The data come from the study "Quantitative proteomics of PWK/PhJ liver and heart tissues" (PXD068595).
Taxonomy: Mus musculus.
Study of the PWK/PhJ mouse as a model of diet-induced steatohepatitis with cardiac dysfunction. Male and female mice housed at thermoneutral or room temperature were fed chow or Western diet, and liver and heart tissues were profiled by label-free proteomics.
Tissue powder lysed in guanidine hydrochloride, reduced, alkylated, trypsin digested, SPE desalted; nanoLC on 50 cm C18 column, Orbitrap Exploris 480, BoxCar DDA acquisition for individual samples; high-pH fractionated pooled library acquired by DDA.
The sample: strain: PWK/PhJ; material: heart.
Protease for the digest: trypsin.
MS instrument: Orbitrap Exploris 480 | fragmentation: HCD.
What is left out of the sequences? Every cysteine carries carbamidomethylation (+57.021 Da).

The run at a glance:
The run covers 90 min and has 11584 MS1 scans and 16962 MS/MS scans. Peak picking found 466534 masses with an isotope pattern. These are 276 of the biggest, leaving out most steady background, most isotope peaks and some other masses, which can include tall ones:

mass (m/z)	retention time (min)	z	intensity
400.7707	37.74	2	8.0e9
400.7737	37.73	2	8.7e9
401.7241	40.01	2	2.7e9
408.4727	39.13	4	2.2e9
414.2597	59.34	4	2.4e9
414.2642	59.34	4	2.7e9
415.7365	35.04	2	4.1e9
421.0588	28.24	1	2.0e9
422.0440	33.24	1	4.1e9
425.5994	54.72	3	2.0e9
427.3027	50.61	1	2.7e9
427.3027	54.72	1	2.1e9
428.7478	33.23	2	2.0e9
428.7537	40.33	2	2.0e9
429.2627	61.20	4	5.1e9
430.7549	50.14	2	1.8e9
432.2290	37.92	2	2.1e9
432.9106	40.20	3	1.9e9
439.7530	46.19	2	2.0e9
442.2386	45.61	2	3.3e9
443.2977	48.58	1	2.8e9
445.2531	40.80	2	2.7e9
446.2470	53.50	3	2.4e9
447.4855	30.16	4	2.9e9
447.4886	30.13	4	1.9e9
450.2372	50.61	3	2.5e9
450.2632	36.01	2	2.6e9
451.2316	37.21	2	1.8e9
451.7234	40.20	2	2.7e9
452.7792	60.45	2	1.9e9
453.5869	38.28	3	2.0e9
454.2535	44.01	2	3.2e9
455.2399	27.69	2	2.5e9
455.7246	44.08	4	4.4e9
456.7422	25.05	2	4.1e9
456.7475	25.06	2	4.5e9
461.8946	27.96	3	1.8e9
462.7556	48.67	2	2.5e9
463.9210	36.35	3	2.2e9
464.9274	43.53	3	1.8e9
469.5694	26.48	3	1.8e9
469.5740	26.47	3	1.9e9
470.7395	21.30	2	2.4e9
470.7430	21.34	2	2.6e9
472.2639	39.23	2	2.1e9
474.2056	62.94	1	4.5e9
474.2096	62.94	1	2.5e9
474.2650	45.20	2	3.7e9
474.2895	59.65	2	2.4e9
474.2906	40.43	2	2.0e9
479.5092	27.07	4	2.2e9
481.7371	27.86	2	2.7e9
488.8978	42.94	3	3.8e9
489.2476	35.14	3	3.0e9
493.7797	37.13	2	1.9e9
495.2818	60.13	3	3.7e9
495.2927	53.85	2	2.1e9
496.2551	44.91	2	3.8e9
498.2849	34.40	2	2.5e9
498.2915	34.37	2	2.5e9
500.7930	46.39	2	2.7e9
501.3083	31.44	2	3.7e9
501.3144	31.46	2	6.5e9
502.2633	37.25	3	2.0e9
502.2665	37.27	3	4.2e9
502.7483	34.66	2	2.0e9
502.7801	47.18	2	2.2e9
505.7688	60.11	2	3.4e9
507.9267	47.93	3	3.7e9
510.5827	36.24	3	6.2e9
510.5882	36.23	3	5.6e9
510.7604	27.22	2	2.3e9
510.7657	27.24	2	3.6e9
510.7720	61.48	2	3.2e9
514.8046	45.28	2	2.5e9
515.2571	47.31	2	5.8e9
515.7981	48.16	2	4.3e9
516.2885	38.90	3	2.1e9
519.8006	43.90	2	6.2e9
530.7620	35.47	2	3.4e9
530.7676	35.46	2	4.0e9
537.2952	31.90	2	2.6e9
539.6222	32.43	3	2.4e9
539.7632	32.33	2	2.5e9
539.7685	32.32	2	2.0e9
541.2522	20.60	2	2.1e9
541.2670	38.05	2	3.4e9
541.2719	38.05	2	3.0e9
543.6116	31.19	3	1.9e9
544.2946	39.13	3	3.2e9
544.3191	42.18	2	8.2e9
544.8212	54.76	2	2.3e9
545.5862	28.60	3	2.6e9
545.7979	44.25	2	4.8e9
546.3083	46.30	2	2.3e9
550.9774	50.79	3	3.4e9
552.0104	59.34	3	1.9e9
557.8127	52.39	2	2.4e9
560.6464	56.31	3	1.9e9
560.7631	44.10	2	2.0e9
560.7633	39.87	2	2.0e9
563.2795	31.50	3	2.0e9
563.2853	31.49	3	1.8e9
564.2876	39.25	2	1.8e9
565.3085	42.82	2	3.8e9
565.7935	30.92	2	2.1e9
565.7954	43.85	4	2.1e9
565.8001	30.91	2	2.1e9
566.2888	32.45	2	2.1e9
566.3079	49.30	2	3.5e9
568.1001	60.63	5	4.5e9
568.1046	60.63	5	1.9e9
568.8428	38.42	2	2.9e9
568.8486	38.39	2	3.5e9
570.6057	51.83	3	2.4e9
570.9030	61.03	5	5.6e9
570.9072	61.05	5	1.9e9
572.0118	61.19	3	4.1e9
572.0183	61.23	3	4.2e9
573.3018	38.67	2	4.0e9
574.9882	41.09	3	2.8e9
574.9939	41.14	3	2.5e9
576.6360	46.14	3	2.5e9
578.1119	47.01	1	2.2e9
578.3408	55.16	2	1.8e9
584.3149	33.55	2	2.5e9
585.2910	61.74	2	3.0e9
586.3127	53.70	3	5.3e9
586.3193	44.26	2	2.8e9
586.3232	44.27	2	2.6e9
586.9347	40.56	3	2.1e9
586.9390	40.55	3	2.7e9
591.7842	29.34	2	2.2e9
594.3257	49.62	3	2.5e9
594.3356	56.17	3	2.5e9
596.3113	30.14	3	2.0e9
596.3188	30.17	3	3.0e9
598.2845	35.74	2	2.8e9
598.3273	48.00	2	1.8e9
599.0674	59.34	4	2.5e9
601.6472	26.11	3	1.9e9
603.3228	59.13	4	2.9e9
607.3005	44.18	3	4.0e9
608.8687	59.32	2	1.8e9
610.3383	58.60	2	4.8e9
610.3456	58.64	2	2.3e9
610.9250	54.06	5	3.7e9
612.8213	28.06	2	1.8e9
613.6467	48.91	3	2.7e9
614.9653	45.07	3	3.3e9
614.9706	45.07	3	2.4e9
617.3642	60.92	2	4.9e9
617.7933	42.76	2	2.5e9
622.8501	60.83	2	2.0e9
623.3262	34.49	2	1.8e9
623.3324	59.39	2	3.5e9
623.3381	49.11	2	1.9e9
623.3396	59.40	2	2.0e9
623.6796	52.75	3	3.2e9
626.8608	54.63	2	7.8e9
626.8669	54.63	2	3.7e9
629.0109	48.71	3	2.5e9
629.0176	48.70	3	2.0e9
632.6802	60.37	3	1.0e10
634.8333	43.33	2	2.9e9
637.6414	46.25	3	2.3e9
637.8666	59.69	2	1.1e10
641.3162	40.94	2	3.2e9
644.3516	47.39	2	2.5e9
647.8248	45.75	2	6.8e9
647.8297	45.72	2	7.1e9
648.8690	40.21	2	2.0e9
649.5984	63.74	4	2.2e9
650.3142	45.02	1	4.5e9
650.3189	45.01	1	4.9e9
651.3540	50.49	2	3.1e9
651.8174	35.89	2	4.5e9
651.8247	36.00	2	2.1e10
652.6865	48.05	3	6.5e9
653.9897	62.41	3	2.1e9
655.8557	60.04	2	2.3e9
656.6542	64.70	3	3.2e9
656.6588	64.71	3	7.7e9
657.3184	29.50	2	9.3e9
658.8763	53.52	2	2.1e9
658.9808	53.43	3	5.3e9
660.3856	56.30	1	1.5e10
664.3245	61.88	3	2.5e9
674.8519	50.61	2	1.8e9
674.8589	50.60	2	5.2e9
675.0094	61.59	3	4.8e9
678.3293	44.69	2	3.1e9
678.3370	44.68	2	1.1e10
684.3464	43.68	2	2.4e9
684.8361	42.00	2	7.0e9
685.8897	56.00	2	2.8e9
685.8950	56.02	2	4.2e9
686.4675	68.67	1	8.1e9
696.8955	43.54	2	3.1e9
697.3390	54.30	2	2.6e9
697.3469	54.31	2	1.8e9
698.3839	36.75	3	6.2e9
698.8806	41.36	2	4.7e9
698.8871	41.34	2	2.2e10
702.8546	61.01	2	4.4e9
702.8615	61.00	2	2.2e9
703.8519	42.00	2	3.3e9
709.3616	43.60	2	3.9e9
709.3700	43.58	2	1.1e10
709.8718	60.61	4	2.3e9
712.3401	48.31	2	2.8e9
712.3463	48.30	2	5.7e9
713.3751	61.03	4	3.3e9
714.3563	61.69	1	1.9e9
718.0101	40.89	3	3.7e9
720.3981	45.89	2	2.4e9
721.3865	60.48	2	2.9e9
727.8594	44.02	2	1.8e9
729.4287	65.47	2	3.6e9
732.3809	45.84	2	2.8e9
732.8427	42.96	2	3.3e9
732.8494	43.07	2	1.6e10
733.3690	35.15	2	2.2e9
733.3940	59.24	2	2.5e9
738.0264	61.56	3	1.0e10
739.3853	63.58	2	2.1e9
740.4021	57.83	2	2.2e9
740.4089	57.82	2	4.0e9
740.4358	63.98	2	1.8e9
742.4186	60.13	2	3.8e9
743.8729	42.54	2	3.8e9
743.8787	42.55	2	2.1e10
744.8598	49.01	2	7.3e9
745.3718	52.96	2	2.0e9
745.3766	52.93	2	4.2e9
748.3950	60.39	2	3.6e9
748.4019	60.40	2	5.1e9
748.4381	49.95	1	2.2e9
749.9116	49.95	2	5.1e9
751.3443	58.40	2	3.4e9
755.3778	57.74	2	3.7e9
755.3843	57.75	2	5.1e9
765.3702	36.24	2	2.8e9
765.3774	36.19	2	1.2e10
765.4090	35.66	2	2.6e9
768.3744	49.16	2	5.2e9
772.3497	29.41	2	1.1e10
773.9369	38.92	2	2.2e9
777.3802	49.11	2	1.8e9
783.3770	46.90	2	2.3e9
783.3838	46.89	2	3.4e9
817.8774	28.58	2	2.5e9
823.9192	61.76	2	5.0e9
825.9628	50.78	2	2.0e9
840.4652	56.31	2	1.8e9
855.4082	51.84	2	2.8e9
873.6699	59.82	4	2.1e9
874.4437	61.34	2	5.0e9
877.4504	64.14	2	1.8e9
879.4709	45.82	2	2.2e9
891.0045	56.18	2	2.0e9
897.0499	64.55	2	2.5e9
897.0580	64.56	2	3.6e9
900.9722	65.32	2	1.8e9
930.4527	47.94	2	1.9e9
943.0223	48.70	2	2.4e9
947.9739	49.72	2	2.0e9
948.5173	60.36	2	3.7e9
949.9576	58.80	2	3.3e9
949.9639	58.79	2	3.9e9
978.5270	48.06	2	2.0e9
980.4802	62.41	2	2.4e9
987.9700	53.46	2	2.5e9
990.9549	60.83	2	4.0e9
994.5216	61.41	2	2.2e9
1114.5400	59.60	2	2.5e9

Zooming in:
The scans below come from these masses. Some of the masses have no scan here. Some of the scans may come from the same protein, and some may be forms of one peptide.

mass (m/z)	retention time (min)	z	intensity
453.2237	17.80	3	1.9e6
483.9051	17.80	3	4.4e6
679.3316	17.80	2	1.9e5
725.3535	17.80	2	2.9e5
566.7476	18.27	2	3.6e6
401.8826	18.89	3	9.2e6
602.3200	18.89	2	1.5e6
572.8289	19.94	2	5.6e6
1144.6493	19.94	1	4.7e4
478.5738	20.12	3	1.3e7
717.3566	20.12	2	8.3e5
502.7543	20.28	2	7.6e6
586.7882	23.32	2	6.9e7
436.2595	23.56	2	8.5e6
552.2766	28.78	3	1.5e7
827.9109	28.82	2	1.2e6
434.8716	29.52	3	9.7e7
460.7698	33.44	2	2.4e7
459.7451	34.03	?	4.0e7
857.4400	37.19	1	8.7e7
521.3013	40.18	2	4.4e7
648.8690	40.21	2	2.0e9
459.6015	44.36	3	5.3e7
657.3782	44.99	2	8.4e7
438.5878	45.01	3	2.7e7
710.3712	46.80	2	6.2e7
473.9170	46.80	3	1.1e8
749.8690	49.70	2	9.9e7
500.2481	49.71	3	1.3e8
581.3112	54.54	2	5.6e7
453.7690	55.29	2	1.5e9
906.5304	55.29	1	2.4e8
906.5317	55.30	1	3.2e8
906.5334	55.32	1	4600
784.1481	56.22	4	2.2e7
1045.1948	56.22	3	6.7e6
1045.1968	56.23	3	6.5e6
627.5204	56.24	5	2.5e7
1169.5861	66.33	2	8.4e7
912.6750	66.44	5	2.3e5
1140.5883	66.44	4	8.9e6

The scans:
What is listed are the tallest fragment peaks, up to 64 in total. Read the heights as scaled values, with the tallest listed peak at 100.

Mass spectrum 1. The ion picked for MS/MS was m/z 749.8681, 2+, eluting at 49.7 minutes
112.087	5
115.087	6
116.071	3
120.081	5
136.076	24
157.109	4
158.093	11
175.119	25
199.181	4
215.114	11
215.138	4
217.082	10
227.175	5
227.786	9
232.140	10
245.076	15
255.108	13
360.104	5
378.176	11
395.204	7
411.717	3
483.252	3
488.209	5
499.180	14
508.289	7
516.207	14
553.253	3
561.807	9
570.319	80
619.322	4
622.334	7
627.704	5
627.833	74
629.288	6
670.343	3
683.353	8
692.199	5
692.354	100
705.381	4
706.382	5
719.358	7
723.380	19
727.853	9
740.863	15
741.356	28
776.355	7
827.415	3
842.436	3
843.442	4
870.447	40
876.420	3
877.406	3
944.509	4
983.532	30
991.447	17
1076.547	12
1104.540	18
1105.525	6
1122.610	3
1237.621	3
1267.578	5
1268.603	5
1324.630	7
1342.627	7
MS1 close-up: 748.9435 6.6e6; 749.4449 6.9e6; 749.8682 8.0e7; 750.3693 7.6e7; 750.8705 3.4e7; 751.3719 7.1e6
Peaks accounted for: 175.119: y1, 232.140: y2, 395.204: y3, 508.289: y4, 622.334: y5, 723.380: y6, 870.447: y7, 983.532: y8, 570.319: y9++, 627.833: y10++, 692.354: y11++, 245.076: b2, 360.104: b3, 516.207: b4, 629.288: b5, 776.355: b6, 877.406: b7, 991.447: b8, 1104.540: b9, 1324.630: b11, 157.109: y1-H2O, 158.093: y1-NH3, 215.114: y2-NH3, 378.176: y3-NH3, 1122.610: y9-NH3, 561.807: y9-NH3++, 1237.621: y10-NH3, 619.322: y10-NH3++, 683.353: y11-H2O++, 499.180: b4-NH3, 217.082: a2, 488.209: a4, 740.863: p-H2O++, 741.356: p-NH3++, 112.087: Imm-R-NH3, 120.081: Imm-F, 136.076: Imm-Y
Match: DEDRIFTNLYGR - 99%
Source protein: NADH dehydrogenase [ubiquinone] flavoprotein 1, mitochondrial (Ndufv1, Q91YT0)

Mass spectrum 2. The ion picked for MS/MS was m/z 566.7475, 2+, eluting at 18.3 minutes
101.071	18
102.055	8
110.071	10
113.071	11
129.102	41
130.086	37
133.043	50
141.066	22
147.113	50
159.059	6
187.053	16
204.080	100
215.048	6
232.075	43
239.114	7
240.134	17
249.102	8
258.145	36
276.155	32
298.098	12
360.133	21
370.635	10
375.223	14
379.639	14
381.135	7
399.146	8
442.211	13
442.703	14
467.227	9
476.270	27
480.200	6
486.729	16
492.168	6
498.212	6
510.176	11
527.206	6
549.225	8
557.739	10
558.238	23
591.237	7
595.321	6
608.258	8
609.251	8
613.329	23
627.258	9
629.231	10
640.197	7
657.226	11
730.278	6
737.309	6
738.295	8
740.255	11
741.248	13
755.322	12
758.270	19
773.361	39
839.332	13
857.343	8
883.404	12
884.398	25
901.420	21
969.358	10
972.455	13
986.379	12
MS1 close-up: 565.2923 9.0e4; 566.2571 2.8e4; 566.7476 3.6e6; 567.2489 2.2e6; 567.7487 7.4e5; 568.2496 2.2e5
Peaks accounted for: 147.113: y1, 276.155: y2, 375.223: y3, 476.270: y4, 613.329: y5, 773.361: y6, 901.420: y7, 972.455: y8, 486.729: y8++, 232.075: b2, 360.133: b3, 657.226: b5, 758.270: b6, 379.639: b6++, 857.343: b7, 986.379: b8, 129.102: y1-H2O, 130.086: y1-NH3, 258.145: y2-H2O, 595.321: y5-H2O, 883.404: y7-H2O, 884.398: y7-NH3, 442.211: y7-H2O++, 442.703: y7-NH3++, 640.197: b5-NH3, 740.255: b6-H2O, 741.248: b6-NH3, 370.635: b6-H2O++, 839.332: b7-H2O, 969.358: b8-NH3, 133.043: a1, 204.080: a2, 629.231: a5, 730.278: a6, 557.739: p-H2O++, 558.238: p-NH3++, 239.114: internal HT, 298.098: internal CH, 381.135: internal CHT-H2O, 399.146: internal CHT, 467.227: internal HTVE, 498.212: internal CHTV, 527.206: internal QCHT, 101.071: Imm-Q, 102.055: Imm-E, 110.071: Imm-H
Match: CAQCHTVEK - 99%
Source protein: Cytochrome c, somatic (Cycs, P62897) (or a close relative)

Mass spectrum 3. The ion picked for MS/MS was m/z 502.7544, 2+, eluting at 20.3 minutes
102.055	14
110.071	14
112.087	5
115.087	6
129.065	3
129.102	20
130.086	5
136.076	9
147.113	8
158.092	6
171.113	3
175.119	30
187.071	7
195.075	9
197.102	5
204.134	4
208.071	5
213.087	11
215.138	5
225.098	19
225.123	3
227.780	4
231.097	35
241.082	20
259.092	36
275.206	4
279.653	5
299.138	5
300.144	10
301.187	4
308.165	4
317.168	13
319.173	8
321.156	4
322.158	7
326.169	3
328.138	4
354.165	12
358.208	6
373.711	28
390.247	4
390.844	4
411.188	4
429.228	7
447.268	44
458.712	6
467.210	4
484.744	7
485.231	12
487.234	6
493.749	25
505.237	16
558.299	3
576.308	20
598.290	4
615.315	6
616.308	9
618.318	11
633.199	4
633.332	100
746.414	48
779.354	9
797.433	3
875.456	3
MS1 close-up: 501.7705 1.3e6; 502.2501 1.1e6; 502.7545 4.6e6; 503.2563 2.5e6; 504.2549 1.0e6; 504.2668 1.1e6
Peaks accounted for: 147.113: y1, 390.247: y3, 447.268: y4, 576.308: y5, 633.332: y6, 317.168: y6++, 746.414: y7, 373.711: y7++, 875.456: y8, 259.092: b2, 129.102: y1-H2O, 130.086: y1-NH3, 558.299: y5-H2O, 279.653: y5-H2O++, 615.315: y6-H2O, 616.308: y6-NH3, 308.165: y6-H2O++, 429.228: y8-H2O++, 241.082: b2-H2O, 354.165: b3-H2O, 411.188: b4-H2O, 102.055: a1, 231.097: a2, 493.749: p-H2O++, 171.113: internal LG, 187.071: internal GE, 112.087: Imm-R-NH3
Match: EELGEGSRK - 99%
Source protein: Trimeric intracellular cation channel type A (Tmem38a, Q3TMP8)

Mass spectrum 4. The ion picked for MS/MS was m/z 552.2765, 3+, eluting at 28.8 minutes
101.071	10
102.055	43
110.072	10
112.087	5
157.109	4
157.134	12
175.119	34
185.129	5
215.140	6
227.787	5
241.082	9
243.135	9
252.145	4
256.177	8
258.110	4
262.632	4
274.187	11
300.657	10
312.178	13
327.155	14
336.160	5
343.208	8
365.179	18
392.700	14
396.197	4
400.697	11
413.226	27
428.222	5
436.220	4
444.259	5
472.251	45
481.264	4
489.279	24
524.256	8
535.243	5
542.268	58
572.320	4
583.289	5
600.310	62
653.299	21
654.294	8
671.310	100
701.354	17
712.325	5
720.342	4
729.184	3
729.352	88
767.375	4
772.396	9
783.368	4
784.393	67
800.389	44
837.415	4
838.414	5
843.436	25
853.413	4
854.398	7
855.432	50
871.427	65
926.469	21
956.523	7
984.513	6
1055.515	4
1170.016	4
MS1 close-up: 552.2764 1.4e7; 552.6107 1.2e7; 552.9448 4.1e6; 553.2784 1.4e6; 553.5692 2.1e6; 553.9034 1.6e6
Peaks accounted for: 175.119: y1, 312.178: y2, 413.226: y3, 542.268: y4, 671.310: y5, 336.160: y5++, 784.393: y6, 392.700: y6++, 855.432: y7, 428.222: y7++, 926.469: y8, 1055.515: y9, 256.177: b2, 343.208: b3, 472.251: b4, 600.310: b5, 300.657: b5++, 729.352: b6, 365.179: b6++, 800.389: b7, 400.697: b7++, 871.427: b8, 436.220: b8++, 984.513: b9, 157.109: y1-H2O, 396.197: y3-NH3, 524.256: y4-H2O, 262.632: y4-H2O++, 653.299: y5-H2O, 327.155: y5-H2O++, 767.375: y6-NH3, 837.415: y7-H2O, 583.289: b5-NH3, 712.325: b6-NH3, 783.368: b7-NH3, 853.413: b8-H2O, 854.398: b8-NH3, 444.259: a4, 701.354: a6, 772.396: a7, 843.436: a8, 157.134: internal AL-CO, 185.129: internal AL, 215.140: internal LE-CO, 243.135: internal LE, 258.110: internal EQ, 101.071: Imm-Q, 102.055: Imm-E, 110.072: Imm-H, 112.087: Imm-R-NH3
Match: RVSEQEAALEETHR - 99%
Source protein: Dystrophin (Dmd, P11531)

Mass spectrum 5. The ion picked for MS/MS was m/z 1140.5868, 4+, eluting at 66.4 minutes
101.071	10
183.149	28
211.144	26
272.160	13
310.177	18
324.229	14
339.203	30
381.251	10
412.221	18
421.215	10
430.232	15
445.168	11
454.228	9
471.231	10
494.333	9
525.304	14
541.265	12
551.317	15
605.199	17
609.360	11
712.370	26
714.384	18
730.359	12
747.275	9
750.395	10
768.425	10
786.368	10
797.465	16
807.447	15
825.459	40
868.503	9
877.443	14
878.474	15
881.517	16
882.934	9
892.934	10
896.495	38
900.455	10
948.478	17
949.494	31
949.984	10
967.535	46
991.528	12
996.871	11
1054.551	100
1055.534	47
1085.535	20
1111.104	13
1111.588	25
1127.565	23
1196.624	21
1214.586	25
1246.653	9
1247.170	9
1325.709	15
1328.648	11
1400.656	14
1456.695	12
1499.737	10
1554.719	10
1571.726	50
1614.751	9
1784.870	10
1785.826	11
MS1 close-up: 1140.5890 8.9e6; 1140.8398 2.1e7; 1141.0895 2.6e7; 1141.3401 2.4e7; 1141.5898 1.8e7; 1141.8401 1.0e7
Peaks accounted for: 310.177: y2, 551.317: y4, 714.384: y5, 877.443: y6, 948.478: y7, 1085.535: y8, 1400.656: y10, 1499.737: y11, 1614.751: y12, 1784.870: y14, 892.934: y14++, 949.494: y15++, 1054.551: y17++, 1111.104: y18++, 1246.653: y21++, 1325.709: y23++, 996.871: y26+++, 471.231: b4, 712.370: b6, 825.459: b7, 896.495: b8, 967.535: b9, 1127.565: b10, 1214.586: b11, 1328.648: b12, 1456.695: b13, 1571.726: b14, 786.368: b14++, 421.215: y3-NH3, 807.447: b7-H2O, 878.474: b8-H2O, 1554.719: b14-NH3, 882.934: b16-NH3++, 797.465: a7, 868.503: a8, 183.149: internal PL-CO, 211.144: internal PL, 272.160: internal TGL, 324.229: internal LIP, 339.203: internal PLQ, 381.251: internal GLIP, 445.168: internal SNQD, 454.228: internal QDPL, 494.333: internal PLLGI, 609.360: internal PLLGID, 101.071: Imm-Q
Match: EQGRLQIAACSNQDPLQGTTGLIPLLGIDVWEHAYYLQYK - 99%
Source protein: Superoxide dismutase [Mn], mitochondrial (Sod2, P09671)

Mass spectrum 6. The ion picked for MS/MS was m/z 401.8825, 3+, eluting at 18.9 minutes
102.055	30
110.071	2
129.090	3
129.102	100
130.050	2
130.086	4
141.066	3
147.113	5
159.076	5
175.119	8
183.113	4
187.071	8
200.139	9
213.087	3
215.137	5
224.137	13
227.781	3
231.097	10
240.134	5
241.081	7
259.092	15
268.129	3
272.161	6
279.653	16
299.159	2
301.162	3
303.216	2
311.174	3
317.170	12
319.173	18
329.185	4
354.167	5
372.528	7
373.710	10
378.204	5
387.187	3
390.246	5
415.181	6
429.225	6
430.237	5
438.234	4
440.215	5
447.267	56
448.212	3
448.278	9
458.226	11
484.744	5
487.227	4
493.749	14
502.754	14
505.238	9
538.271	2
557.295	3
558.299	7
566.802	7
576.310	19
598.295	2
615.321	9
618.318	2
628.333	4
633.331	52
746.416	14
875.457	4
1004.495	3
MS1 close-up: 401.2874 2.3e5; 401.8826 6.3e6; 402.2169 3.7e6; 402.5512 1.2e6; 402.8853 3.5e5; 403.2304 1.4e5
Against scan 3, this peptide measures about 199.13 Da heavier. Recurring here: scan 3's y3, y4, y5, y6, y6++, y7, y7++ and y8. Shifted by that mass: scan 3's b2 to 458.226 (b4 here).
Peaks accounted for: 147.113: y1, 303.216: y2, 390.246: y3, 447.267: y4, 224.137: y4++, 576.310: y5, 633.331: y6, 317.170: y6++, 746.416: y7, 373.710: y7++, 875.457: y8, 438.234: y8++, 1004.495: y9, 502.754: y9++, 566.802: y10++, 378.204: y10+++, 200.139: b2, 329.185: b3, 458.226: b4, 628.333: b6, 129.102: y1-H2O, 130.086: y1-NH3, 430.237: y4-NH3, 558.299: y5-H2O, 279.653: y5-H2O++, 615.321: y6-H2O, 429.225: y8-H2O++, 493.749: y9-H2O++, 183.113: b2-NH3, 311.174: b3-H2O, 440.215: b4-H2O, 159.076: internal GE-CO, 187.071: internal GE, 231.097: internal EE-CO, 241.081: internal EE-H2O, 259.092: internal EE, 301.162: internal GSR, 387.187: internal KEE, 102.055: Imm-E
Match: AKEELGEGSRK - 99%
Source protein: Trimeric intracellular cation channel type A (Tmem38a, Q3TMP8)

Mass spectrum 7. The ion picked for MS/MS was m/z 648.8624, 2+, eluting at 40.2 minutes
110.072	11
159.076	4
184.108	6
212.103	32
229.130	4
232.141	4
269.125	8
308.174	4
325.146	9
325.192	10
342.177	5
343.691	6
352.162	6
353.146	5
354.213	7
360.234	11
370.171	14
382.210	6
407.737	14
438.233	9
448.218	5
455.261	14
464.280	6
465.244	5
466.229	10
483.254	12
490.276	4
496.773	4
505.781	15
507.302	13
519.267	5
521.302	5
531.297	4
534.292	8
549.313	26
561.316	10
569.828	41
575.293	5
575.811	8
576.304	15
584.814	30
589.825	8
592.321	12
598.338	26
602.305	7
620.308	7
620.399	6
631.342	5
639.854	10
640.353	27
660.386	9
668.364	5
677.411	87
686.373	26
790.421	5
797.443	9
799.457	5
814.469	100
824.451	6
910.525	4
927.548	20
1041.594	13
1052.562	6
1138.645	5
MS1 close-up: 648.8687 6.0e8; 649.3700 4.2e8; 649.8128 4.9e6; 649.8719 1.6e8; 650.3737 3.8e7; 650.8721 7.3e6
Peaks accounted for: 360.234: y3, 507.302: y4, 677.411: y6, 814.469: y7, 407.737: y7++, 927.548: y8, 464.280: y8++, 1041.594: y9, 521.302: y9++, 1138.645: y10, 569.828: y10++, 598.338: y11++, 159.076: b2, 370.171: b4, 483.254: b5, 620.308: b6, 790.421: b8, 575.811: b11++, 490.276: y4-NH3, 660.386: y6-NH3, 797.443: y7-NH3, 910.525: y8-NH3, 561.316: y10-NH3++, 589.825: y11-NH3++, 352.162: b4-H2O, 353.146: b4-NH3, 465.244: b5-H2O, 466.229: b5-NH3, 602.305: b6-H2O, 342.177: a4, 455.261: a5, 592.321: a6, 639.854: p-H2O++, 640.353: p-NH3++, 184.108: internal PN-CO, 212.103: internal PN, 269.125: internal GPN, 308.174: internal LHG, 382.210: internal GPNL, 519.267: internal PNLHG, 110.072: Imm-H
Match: TGPNLHGLFGRK - 99%
Source protein: Cytochrome c, somatic (Cycs, P62897)

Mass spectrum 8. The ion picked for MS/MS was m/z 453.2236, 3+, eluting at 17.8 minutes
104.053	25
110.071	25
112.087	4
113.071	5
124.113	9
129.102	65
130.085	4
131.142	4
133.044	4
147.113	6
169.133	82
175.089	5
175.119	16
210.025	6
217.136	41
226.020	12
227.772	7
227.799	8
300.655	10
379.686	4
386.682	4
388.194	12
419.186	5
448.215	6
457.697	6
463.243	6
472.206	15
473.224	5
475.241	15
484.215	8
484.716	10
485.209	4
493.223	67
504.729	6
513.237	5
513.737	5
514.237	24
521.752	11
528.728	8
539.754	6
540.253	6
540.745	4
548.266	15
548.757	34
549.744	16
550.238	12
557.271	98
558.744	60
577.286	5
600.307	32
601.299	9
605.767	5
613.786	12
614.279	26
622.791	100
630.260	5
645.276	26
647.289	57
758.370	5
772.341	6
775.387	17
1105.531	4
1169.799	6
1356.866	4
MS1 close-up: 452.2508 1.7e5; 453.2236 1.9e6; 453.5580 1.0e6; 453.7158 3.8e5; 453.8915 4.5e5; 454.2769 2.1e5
Peaks accounted for: 147.113: y1, 463.243: y3, 600.307: y4, 300.655: y4++, 772.341: y6, 386.682: y6++, 521.752: y8++, 557.271: y9++, 622.791: y10++, 758.370: b7, 379.686: b7++, 448.215: b8++, 129.102: y1-H2O, 130.085: y1-NH3, 513.237: y8-NH3++, 548.266: y9-H2O++, 548.757: y9-NH3++, 613.786: y10-H2O++, 614.279: y10-NH3++, 217.136: a2, 104.053: Imm-M, 110.071: Imm-H, 112.087: Imm-R-NH3, 133.044: Imm-C(cam), 513.737: y8-NH3++ 13C
Match: LMANRGDHCRK - 99%
Source protein: Dystrophin (Dmd, P11531)

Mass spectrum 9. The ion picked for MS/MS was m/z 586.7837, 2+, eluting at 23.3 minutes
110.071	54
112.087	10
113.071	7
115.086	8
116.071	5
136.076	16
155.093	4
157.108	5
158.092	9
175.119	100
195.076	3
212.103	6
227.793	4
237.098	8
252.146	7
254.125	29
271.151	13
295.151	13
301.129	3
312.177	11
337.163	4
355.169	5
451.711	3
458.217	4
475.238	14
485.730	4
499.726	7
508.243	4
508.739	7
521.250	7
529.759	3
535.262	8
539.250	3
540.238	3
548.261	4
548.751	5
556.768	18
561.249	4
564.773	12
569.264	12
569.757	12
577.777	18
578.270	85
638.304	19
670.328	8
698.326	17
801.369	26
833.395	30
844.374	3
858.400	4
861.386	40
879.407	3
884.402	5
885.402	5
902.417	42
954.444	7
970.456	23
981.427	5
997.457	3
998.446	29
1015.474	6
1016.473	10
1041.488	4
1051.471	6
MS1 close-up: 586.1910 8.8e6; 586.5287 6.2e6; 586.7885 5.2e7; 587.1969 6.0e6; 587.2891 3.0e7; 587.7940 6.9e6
Peaks accounted for: 175.119: y1, 312.177: y2, 475.238: y3, 638.304: y4, 801.369: y5, 902.417: y6, 451.711: y6++, 529.759: y7++, 271.151: b2, 535.262: b4, 698.326: b5, 861.386: b6, 998.446: b7, 499.726: b7++, 157.108: y1-H2O, 158.092: y1-NH3, 295.151: y2-NH3, 458.217: y3-NH3, 884.402: y6-H2O, 1041.488: y7-NH3, 521.250: y7-NH3++, 254.125: b2-NH3, 355.169: b3-NH3, 981.427: b7-NH3, 670.328: a5, 833.395: a6, 970.456: a7, 577.777: p-H2O++, 578.270: p-NH3++, 301.129: internal YH, 110.071: Imm-H, 112.087: Imm-R-NH3, 136.076: Imm-Y, 885.402: y6-H2O 13C
Match: NRTYYYHR - 99%
Source protein: NADH dehydrogenase [ubiquinone] 1 beta subcomplex subunit 10 (Ndufb10, Q9DCS9)

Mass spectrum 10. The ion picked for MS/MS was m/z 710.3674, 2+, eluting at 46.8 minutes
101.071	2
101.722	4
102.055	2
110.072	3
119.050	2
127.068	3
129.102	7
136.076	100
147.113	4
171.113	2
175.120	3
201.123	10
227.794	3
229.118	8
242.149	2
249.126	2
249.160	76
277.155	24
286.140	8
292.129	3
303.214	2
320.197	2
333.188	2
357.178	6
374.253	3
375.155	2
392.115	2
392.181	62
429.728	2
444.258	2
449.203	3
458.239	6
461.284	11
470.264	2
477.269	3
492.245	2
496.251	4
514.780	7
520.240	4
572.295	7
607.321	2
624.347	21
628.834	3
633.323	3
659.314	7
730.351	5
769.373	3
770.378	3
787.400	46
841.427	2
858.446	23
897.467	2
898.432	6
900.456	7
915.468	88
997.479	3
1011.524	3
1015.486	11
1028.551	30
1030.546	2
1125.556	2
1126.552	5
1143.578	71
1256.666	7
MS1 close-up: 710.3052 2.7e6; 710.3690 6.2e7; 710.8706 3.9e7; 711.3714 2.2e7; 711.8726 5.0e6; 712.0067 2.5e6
Peaks accounted for: 147.113: y1, 303.214: y2, 374.253: y3, 461.284: y4, 624.347: y5, 858.446: y7, 429.728: y7++, 915.468: y8, 458.239: y8++, 1028.551: y9, 514.780: y9++, 1143.578: y10, 572.295: y10++, 1256.666: y11, 628.834: y11++, 277.155: b2, 392.181: b3, 633.323: b6, 129.102: y1-H2O, 444.258: y4-NH3, 607.321: y5-NH3, 770.378: y6-NH3, 841.427: y7-NH3, 897.467: y8-H2O, 898.432: y8-NH3, 1011.524: y9-NH3, 1125.556: y10-H2O, 1126.552: y10-NH3, 249.160: a2, 171.113: internal LG, 201.123: internal LD-CO, 229.118: internal LD, 242.149: internal LGA, 286.140: internal DLG, 292.129: internal GAY, 357.178: internal DLGA, 136.076: Imm-Y
Match: YLDLGAYYSARK - 99%
Source protein: NADH dehydrogenase [ubiquinone] 1 beta subcomplex subunit 10 (Ndufb10, Q9DCS9)

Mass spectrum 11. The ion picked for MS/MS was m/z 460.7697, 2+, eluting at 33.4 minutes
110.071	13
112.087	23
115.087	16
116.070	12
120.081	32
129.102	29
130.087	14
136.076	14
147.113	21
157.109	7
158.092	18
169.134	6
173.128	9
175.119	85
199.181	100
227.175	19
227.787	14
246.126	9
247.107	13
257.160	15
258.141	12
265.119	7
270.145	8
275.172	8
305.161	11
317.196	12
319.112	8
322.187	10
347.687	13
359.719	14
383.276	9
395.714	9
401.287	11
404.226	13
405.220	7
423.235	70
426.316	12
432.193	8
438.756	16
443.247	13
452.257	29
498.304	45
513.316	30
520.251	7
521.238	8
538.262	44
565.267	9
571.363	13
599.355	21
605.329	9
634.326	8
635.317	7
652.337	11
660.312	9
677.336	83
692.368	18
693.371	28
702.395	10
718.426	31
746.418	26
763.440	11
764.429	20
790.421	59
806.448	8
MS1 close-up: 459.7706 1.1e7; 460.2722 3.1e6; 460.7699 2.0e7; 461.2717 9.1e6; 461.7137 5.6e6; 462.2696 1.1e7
Peaks accounted for: 175.119: y1, 322.187: y2, 423.235: y3, 538.262: y4, 347.687: y5++, 404.226: y6++, 227.175: b2, 383.276: b3, 498.304: b4, 599.355: b5, 746.418: b6, 157.109: y1-H2O, 158.092: y1-NH3, 305.161: y2-NH3, 405.220: y3-H2O, 520.251: y4-H2O, 521.238: y4-NH3, 677.336: y5-NH3, 790.421: y6-NH3, 395.714: y6-NH3++, 199.181: a2, 718.426: a6, 452.257: p-NH3++, 112.087: Imm-R-NH3, 120.081: Imm-F
Match: LIRDTFR - 99%
Source protein: Glutaryl-CoA dehydrogenase, mitochondrial (Gcdh, Q60759)

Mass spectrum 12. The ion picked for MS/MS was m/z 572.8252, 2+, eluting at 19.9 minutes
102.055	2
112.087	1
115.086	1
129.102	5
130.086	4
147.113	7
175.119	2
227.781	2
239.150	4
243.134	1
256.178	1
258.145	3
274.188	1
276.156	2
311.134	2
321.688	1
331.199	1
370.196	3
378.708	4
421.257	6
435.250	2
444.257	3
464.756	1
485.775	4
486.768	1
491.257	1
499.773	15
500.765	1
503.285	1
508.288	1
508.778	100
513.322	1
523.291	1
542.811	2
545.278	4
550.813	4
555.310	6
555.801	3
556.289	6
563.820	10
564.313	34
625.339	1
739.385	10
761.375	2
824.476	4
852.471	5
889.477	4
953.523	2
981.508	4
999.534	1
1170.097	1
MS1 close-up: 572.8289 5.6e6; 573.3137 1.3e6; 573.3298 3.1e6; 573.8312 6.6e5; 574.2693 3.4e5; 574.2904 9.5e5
Peaks accounted for: 147.113: y1, 276.156: y2, 503.285: y4, 889.477: y7, 523.291: y8++, 256.178: b2, 513.322: b4, 321.688: b5++, 378.708: b6++, 435.250: b7++, 499.773: b8++, 129.102: y1-H2O, 130.086: y1-NH3, 258.145: y2-H2O, 239.150: b2-NH3, 625.339: b5-NH3, 739.385: b6-NH3, 370.196: b6-NH3++, 852.471: b7-NH3, 981.508: b8-NH3, 491.257: b8-NH3++, 563.820: p-H2O++, 564.313: p-NH3++, 243.134: internal LE, 102.055: Imm-E, 112.087: Imm-R-NH3
Match: VRTRENLEK - 95%
Source protein: Caveolae-associated protein 1 (Cavin1, O54724)

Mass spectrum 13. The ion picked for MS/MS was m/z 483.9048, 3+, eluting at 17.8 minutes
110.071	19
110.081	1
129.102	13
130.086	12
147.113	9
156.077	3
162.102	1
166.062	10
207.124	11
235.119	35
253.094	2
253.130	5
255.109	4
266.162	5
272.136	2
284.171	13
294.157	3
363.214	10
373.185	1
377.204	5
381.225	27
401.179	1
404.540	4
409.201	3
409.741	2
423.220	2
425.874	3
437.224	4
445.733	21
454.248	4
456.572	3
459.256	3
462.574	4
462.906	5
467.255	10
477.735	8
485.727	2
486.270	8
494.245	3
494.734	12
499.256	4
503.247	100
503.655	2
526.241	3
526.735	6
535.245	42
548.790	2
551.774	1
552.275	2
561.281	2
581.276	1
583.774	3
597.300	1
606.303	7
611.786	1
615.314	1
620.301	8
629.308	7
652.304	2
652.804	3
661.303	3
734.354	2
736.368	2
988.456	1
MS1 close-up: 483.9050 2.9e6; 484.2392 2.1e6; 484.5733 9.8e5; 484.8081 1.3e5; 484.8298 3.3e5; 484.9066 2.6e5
Peaks accounted for: 147.113: y1, 284.171: y2, 381.225: y3, 272.136: b2, 401.179: b3, 661.303: b5, 409.201: b6++, 477.735: b7++, 535.245: b8++, 583.774: b9++, 652.304: b10++, 129.102: y1-H2O, 130.086: y1-NH3, 266.162: y2-H2O, 363.214: y3-H2O, 581.276: y9-NH3++, 255.109: b2-NH3, 597.300: b5-CH4SO, 526.241: b8-H2O++, 526.735: b8-NH3++, 373.185: a3, 462.574: p-CH4SO+++, 110.071: Imm-H, 462.906: p-CH4SO+++ 13C, 652.804: b10++ 13C
Match: DREIM[Oxidation]RHDPHK - 99%
Source protein: NADH dehydrogenase [ubiquinone] flavoprotein 1, mitochondrial (Ndufv1, Q91YT0)

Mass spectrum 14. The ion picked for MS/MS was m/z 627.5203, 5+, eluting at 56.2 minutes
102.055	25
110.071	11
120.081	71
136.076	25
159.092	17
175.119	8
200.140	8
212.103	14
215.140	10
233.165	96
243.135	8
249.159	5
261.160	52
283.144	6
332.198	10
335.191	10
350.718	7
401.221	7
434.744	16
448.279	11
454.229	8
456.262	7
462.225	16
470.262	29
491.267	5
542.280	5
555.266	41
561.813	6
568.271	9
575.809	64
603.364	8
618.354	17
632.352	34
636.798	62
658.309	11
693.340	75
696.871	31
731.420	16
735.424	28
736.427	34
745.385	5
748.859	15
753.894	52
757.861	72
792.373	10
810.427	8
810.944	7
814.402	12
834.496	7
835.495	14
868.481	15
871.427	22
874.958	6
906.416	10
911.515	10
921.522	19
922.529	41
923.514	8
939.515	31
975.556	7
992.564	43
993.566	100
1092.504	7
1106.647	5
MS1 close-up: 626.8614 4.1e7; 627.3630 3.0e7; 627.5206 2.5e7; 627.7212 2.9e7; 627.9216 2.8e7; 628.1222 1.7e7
Peaks accounted for: 175.119: y1, 462.225: y7++, 555.266: y8++, 636.798: y9++, 693.340: y10++, 757.861: y11++, 814.402: y12++, 871.427: y13++, 603.364: b5, 731.420: b6, 868.481: b7, 434.744: b7++, 939.515: b8, 470.262: b8++, 575.809: b10++, 632.352: b11++, 696.871: b12++, 753.894: b13++, 874.958: b15++, 542.280: y4-NH3, 792.373: y6-NH3, 906.416: y7-NH3, 1092.504: y8-NH3, 748.859: y11-H2O++, 745.385: b13-NH3++, 212.103: internal PN, 215.140: internal LE-CO, 243.135: internal LE, 454.229: internal PNLE, 568.271: internal PNLEN, 102.055: Imm-E, 110.071: Imm-H, 136.076: Imm-Y, 159.092: Imm-W
Match: YRGIIQHAPNLENIELYWNSYNNRR - 99%
Source protein: Protein NDRG2 (Ndrg2, Q9QYG0)
Probably mixed in: FLASVSTVLTSK, charge 2, m/z 626.86; its peaks: 261.160: b2, 332.198: b3, 335.191: y3, 448.279: y4, 735.424: y7, 834.496: y8, 921.522: y9, 992.564: y10

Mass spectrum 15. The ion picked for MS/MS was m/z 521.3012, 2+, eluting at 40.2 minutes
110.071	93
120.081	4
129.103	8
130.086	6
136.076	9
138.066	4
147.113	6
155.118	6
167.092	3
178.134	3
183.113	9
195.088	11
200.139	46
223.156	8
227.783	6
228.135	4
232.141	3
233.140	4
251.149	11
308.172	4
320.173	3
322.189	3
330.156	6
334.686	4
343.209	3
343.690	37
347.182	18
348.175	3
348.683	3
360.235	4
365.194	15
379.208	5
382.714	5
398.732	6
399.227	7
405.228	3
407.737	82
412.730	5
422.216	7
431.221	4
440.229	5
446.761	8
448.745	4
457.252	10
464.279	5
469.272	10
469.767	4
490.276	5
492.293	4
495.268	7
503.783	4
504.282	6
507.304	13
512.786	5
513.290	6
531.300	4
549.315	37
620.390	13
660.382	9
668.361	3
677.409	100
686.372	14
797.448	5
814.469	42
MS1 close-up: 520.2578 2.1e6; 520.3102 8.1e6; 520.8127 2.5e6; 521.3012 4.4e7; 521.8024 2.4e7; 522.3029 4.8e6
Against scan 7, the neutral mass is about 255.12 Da lighter. The peaks in common include that scan's y3, y4, y6, y7, y7++ and y8++. Shifted by that mass: scan 7's b5 to 228.135 (b2 here), b6 to 365.194 (b3 here).
Peaks accounted for: 147.113: y1, 360.235: y3, 507.304: y4, 620.390: y5, 677.409: y6, 814.469: y7, 407.737: y7++, 464.279: y8++, 228.135: b2, 365.194: b3, 422.216: b4, 129.103: y1-H2O, 130.086: y1-NH3, 343.209: y3-NH3, 490.276: y4-NH3, 660.382: y6-NH3, 797.448: y7-NH3, 399.227: y7-NH3++, 347.182: b3-H2O, 200.139: a2, 512.786: p-NH3++, 167.092: internal HG-CO, 195.088: internal HG, 223.156: internal LH-CO, 251.149: internal LH, 308.172: internal LHG, 110.071: Imm-H, 120.081: Imm-F, 513.290: p-NH3++ 13C
Match: NLHGLFGRK - 99%
Source protein: Cytochrome c, somatic (Cycs, P62897)

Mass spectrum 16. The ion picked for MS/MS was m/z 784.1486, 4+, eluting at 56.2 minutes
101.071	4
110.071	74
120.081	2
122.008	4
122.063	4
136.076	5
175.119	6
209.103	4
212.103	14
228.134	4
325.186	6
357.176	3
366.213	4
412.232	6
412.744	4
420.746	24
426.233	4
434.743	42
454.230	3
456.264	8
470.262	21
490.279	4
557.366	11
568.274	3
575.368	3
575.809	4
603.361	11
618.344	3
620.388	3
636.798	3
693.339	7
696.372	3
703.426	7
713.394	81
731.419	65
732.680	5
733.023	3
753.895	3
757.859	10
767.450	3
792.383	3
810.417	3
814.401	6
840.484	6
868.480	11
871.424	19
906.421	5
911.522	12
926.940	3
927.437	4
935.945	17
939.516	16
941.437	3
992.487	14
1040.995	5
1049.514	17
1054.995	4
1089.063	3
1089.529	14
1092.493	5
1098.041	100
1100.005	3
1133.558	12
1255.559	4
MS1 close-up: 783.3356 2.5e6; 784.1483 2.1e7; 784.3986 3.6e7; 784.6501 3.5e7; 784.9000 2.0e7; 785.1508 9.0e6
Same neutral mass as scan 14, in a different charge state and at about the same time. Recurring here: scan 14's b10++, b13++, y1, y9++, y10++, y11++, y12++ and y13++.
Peaks accounted for: 175.119: y1, 636.798: y9++, 693.339: y10++, 757.859: y11++, 814.401: y12++, 871.424: y13++, 935.945: y14++, 992.487: y15++, 1049.514: y16++, 1098.041: y17++, 1133.558: y18++, 490.279: b4, 603.361: b5, 731.419: b6, 366.213: b6++, 868.480: b7, 434.743: b7++, 939.516: b8, 470.262: b8++, 575.809: b10++, 753.895: b13++, 906.421: y7-NH3, 1092.493: y8-NH3, 1255.559: y9-NH3, 926.940: y14-H2O++, 927.437: y14-NH3++, 1040.995: y16-NH3++, 1089.529: y17-NH3++, 426.233: b7-NH3++, 575.368: a5, 703.426: a6, 840.484: a7, 911.522: a8, 209.103: internal HA, 212.103: internal PN, 228.134: internal NL, 325.186: internal PNL, 357.176: internal NLE, 454.230: internal PNLE, 568.274: internal PNLEN, 101.071: Imm-Q, 110.071: Imm-H, 136.076: Imm-Y
Match: YRGIIQHAPNLENIELYWNSYNNRR - 99%
Source protein: Protein NDRG2 (Ndrg2, Q9QYG0)

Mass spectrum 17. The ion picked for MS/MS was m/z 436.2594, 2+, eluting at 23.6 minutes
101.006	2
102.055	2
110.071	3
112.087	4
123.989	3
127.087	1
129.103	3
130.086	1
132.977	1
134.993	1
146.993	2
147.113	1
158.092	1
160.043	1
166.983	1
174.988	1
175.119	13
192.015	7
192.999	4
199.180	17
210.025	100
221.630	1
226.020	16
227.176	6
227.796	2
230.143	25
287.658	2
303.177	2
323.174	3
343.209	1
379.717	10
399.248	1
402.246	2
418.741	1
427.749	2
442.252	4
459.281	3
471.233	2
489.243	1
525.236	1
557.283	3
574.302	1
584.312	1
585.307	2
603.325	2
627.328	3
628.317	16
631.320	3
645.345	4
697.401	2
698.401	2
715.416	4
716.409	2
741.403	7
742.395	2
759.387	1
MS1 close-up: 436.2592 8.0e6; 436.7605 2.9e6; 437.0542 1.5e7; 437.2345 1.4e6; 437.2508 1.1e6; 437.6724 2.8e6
Peaks accounted for: 175.119: y1, 459.281: y3, 574.302: y4, 287.658: y4++, 645.345: y5, 323.174: y5++, 379.717: y6++, 227.176: b2, 697.401: b6, 158.092: y1-NH3, 442.252: y3-NH3, 557.283: y4-NH3, 627.328: y5-H2O, 628.317: y5-NH3, 741.403: y6-NH3, 199.180: a2, 427.749: p-NH3++, 471.233: internal ADQR, 112.087: Imm-R-NH3
Match: LLADQRR - 99%
Source protein: Sorbin and SH3 domain containing 1 (Sorbs1, A0A668KL65)

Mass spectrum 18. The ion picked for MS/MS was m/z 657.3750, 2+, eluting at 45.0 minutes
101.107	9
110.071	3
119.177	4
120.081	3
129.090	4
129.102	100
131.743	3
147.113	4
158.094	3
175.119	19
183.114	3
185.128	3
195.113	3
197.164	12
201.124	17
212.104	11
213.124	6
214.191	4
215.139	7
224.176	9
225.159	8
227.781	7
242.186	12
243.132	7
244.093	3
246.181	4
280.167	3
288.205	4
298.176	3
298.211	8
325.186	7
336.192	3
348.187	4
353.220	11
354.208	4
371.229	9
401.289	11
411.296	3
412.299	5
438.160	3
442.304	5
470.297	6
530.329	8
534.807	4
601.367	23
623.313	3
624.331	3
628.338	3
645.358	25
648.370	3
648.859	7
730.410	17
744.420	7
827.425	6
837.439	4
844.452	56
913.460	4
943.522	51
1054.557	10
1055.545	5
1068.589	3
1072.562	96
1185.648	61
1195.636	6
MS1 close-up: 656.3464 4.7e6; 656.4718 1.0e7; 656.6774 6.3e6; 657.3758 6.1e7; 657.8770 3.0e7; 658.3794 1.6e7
Peaks accounted for: 175.119: y1, 288.205: y2, 401.289: y3, 530.329: y4, 601.367: y5, 730.410: y6, 844.452: y7, 943.522: y8, 1072.562: y9, 1185.648: y10, 242.186: b2, 371.229: b3, 470.297: b4, 913.460: b8, 158.094: y1-NH3, 827.425: y7-NH3, 1054.557: y9-H2O, 1055.545: y9-NH3, 224.176: b2-H2O, 225.159: b2-NH3, 353.220: b3-H2O, 348.187: b6-H2O++, 101.107: a1, 214.191: a2, 442.304: a4, 648.370: p-H2O++, 648.859: p-NH3++, 215.139: internal LE-CO, 243.132: internal LE, 244.093: internal NE
Match: KLEVNEAELLR - 99%
Source protein: Caveolae-associated protein 1 (Cavin1, O54724)

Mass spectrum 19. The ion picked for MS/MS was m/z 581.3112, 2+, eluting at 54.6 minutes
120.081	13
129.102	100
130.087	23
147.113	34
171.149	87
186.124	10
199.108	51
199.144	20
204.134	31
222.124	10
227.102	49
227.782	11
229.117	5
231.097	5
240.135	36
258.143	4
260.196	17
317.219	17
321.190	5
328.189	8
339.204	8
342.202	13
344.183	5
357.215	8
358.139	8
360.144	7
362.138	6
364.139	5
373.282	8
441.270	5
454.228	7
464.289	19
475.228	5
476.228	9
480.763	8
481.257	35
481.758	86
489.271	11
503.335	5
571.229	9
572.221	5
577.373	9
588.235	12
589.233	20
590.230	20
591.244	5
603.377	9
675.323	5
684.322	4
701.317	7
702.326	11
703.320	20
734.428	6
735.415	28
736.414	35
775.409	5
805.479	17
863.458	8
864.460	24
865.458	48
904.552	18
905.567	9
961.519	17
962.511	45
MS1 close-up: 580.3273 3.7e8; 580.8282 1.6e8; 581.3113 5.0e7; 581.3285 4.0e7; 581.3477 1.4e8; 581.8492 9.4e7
Peaks accounted for: none made
Match: not identified
Several fragments fit a peptide of similar m/z: EKVDLLFLGK, charge 2, m/z 581.35; its peaks: 147.113: y1, 204.134: y2, 258.143: b2, 317.219: y3, 357.215: b3, 464.289: y4, 577.373: y5, 805.479: y7, 904.552: y8

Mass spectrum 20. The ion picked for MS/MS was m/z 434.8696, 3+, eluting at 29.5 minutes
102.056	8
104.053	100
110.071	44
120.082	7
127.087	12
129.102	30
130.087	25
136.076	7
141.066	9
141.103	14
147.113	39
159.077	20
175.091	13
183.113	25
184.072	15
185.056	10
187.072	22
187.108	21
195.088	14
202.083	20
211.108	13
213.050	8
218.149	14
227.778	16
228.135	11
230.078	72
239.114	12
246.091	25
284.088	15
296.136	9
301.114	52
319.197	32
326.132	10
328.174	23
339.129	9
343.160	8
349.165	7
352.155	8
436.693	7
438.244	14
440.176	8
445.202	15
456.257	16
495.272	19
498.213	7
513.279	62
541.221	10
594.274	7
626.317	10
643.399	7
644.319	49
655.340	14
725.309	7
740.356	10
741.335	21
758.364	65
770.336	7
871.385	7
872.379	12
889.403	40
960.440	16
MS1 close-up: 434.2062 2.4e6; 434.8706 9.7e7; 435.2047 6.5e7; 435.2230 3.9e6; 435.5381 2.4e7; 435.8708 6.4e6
Peaks accounted for: 147.113: y1, 218.149: y2, 319.197: y3, 456.257: y4, 513.279: y5, 644.319: y6, 758.364: y7, 889.403: y8, 445.202: y8++, 960.440: y9, 228.135: b2, 343.160: b3, 129.102: y1-H2O, 130.087: y1-NH3, 438.244: y4-H2O, 495.272: y5-H2O, 626.317: y6-H2O, 740.356: y7-H2O, 741.335: y7-NH3, 871.385: y8-H2O, 872.379: y8-NH3, 436.693: y8-NH3++, 211.108: b2-NH3, 326.132: b3-NH3, 159.077: internal DA-CO, 187.072: internal DA, 195.088: internal GH, 202.083: internal ND-CO, 230.078: internal ND, 239.114: internal HT, 246.091: internal MN, 296.136: internal GHT, 301.114: internal NDA, 104.053: Imm-M, 110.071: Imm-H
Match: INDAMNMGHTAK - 99%
Source protein: Ubiquinone biosynthesis protein COQ9, mitochondrial (Coq9, Q8K1Z0)

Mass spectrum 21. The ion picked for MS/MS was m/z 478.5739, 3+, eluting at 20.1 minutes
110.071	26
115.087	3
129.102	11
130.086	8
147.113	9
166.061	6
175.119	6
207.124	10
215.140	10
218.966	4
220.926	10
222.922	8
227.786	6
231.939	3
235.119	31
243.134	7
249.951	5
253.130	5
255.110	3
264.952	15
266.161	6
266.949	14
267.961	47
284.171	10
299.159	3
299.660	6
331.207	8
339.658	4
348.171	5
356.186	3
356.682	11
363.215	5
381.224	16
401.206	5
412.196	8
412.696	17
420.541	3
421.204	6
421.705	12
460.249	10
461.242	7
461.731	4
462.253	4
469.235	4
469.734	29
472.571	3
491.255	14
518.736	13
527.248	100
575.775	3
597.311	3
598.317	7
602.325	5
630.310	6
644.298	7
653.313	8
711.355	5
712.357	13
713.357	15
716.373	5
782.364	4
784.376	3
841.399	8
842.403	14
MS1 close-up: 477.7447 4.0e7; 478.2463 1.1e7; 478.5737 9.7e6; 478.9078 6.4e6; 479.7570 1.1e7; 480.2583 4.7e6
Against scan 13, this peptide measures about 15.99 Da lighter. The peaks in common include scan 13's y1, y2 and y3. Shifted by that mass, divided by the ion's charge: that scan's b6++ to 401.206, b7++ to 469.734, b8++ to 527.248, b9++ to 575.775, b10++ to 644.298.
Peaks accounted for: 147.113: y1, 284.171: y2, 381.224: y3, 401.206: b6++, 469.734: b7++, 527.248: b8++, 575.775: b9++, 644.298: b10++, 129.102: y1-H2O, 130.086: y1-NH3, 266.161: y2-H2O, 363.215: y3-H2O, 255.110: b2-NH3, 784.376: b6-NH3, 518.736: b8-NH3++, 472.571: p-H2O+++, 110.071: Imm-H
Match: DREIMRHDPHK - 99%
Source protein: NADH dehydrogenase [ubiquinone] flavoprotein 1, mitochondrial (Ndufv1, Q91YT0)
Probably mixed in: IENHEGVR, charge 2, m/z 477.24; its peaks: 175.119: y1, 243.134: b2, 331.207: y3, 460.249: y4, 597.311: y5, 711.355: y6

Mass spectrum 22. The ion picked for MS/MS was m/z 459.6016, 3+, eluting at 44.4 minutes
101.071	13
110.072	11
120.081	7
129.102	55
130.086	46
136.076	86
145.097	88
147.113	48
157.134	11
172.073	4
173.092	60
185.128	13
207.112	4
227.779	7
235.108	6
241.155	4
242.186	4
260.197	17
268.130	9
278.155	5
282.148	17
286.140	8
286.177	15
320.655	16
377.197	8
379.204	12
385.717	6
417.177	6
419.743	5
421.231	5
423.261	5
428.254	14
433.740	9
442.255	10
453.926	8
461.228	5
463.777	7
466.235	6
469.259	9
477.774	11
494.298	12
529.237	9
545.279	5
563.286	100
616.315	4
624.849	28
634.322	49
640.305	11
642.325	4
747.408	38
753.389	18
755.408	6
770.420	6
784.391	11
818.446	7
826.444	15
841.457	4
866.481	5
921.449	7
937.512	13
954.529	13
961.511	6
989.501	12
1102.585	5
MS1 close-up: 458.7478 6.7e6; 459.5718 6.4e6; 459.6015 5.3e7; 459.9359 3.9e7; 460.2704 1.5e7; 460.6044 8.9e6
Peaks accounted for: 147.113: y1, 260.197: y2, 423.261: y3, 494.298: y4, 624.849: y11++, 770.420: b7, 385.717: b7++, 442.255: b8++, 954.529: b9, 477.774: b9++, 129.102: y1-H2O, 130.086: y1-NH3, 242.186: y2-H2O, 640.305: b6-NH3, 320.655: b6-NH3++, 753.389: b7-NH3, 377.197: b7-NH3++, 866.481: b8-NH3, 433.740: b8-NH3++, 937.512: b9-NH3, 469.259: b9-NH3++, 453.926: p-NH3+++, 136.076: Imm-Y
Match: KGERADLIAYLK - 99%
Source protein: Cytochrome c, somatic (Cycs, P62897)

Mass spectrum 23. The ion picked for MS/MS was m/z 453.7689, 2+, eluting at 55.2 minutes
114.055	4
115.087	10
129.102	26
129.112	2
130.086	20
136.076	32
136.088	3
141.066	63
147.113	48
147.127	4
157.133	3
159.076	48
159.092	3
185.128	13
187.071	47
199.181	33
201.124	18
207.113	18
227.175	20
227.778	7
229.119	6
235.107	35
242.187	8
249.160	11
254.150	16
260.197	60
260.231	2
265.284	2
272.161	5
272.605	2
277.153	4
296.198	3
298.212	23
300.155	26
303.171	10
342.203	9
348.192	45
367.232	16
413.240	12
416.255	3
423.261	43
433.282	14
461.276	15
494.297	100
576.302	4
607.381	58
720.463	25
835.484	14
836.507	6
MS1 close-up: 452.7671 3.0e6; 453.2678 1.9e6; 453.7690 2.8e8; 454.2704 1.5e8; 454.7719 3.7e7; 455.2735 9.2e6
Relative to scan 22, the neutral mass is about 470.26 Da lighter. Shared peaks include that scan's y1, y2, y3 and y4. Moved by the same mass: scan 22's b7 to 300.155 (b3 here).
Peaks accounted for: 147.113: y1, 260.197: y2, 423.261: y3, 494.297: y4, 607.381: y5, 720.463: y6, 835.484: y7, 187.071: b2, 300.155: b3, 413.240: b4, 129.102: y1-H2O, 130.086: y1-NH3, 242.187: y2-H2O, 159.076: a2, 272.161: a3, 157.133: internal IA-CO, 185.128: internal IA, 199.181: internal LI-CO, 201.124: internal DL-CO, 207.113: internal AY-CO, 227.175: internal LI, 229.119: internal DL, 235.107: internal AY, 249.160: internal YL-CO, 277.153: internal YL, 298.212: internal LIA, 342.203: internal DLI, 348.192: internal IAY, 461.276: internal LIAY, 136.076: Imm-Y
Match: ADLIAYLK - 99%
Source protein: Cytochrome c, somatic (Cycs, P62897)

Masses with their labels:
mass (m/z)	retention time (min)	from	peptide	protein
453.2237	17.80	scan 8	LMANRGDHCRK	Dmd
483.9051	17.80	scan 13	DREIM[Oxidation]RHDPHK	Ndufv1
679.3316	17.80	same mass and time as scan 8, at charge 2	LMANRGDHCRK	Dmd
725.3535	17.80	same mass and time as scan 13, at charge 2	DREIM[Oxidation]RHDPHK	Ndufv1
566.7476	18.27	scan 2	CAQCHTVEK	Cycs (or a close relative)
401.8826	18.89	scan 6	AKEELGEGSRK	Tmem38a
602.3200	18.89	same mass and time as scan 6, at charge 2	AKEELGEGSRK	Tmem38a
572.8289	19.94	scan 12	VRTRENLEK	Cavin1
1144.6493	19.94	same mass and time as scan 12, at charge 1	VRTRENLEK	Cavin1
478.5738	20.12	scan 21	DREIMRHDPHK	Ndufv1
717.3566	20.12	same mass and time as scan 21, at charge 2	DREIMRHDPHK	Ndufv1
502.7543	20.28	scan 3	EELGEGSRK	Tmem38a
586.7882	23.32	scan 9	NRTYYYHR	Ndufb10
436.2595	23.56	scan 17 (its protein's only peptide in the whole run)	LLADQRR	Sorbs1 (rests on one peptide)
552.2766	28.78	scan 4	RVSEQEAALEETHR	Dmd
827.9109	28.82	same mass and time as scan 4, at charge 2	RVSEQEAALEETHR	Dmd
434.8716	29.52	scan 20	INDAMNMGHTAK	Coq9
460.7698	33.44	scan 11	LIRDTFR	Gcdh
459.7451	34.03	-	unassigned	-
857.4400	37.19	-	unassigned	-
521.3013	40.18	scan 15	NLHGLFGRK	Cycs
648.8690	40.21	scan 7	TGPNLHGLFGRK	Cycs
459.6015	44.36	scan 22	KGERADLIAYLK	Cycs
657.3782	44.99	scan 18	KLEVNEAELLR	Cavin1
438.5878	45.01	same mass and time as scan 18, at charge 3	KLEVNEAELLR	Cavin1
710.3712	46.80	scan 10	YLDLGAYYSARK	Ndufb10
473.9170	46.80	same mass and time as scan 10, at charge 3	YLDLGAYYSARK	Ndufb10
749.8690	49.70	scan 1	DEDRIFTNLYGR	Ndufv1
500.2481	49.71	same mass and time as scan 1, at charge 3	DEDRIFTNLYGR	Ndufv1
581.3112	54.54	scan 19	unassigned	-
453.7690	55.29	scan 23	ADLIAYLK	Cycs
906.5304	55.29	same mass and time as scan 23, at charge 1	ADLIAYLK	Cycs
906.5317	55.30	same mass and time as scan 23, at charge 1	ADLIAYLK	Cycs
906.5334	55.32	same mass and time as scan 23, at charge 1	ADLIAYLK	Cycs
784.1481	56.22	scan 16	YRGIIQHAPNLENIELYWNSYNNRR	Ndrg2
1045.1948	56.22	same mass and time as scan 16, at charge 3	YRGIIQHAPNLENIELYWNSYNNRR	Ndrg2
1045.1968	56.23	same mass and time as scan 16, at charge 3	YRGIIQHAPNLENIELYWNSYNNRR	Ndrg2
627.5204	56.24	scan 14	YRGIIQHAPNLENIELYWNSYNNRR	Ndrg2
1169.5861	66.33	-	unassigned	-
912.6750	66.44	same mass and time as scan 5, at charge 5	EQGRLQIAACSNQDPLQGTTGLIPLLGIDVWEHAYYLQYK	Sod2
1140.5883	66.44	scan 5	EQGRLQIAACSNQDPLQGTTGLIPLLGIDVWEHAYYLQYK	Sod2

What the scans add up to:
- Scans 1, 13 and 21: 2 peptides of NADH dehydrogenase [ubiquinone] flavoprotein 1, mitochondrial (Ndufv1, Q91YT0). These scans cover residues 37-48 and 127-137 of its 464 residues.
- Scans 2, 7, 15, 22 and 23: 5 peptides of Cytochrome c, somatic (Cycs, P62897). These scans cover residues 15-23, 29-40 and 89-100 of its 105 residues. 1 of the peptides could also come from a close relative.
- Scans 3 and 6: 2 peptides of Trimeric intracellular cation channel type A (Tmem38a, Q3TMP8). These scans cover residues 281-291 of its 298 residues.
- Scans 4 and 8: 2 peptides of Dystrophin (Dmd, P11531). These scans cover residues 1743-1753 and 2669-2682 of its 3678 residues.
- Scans 9 and 10: 2 peptides of NADH dehydrogenase [ubiquinone] 1 beta subcomplex subunit 10 (Ndufb10, Q9DCS9). These scans cover residues 59-66 and 143-154 of its 176 residues.
- Scans 12 and 18: 2 peptides of Caveolae-associated protein 1 (Cavin1, O54724). These scans cover residues 139-149 and 248-256 of its 392 residues.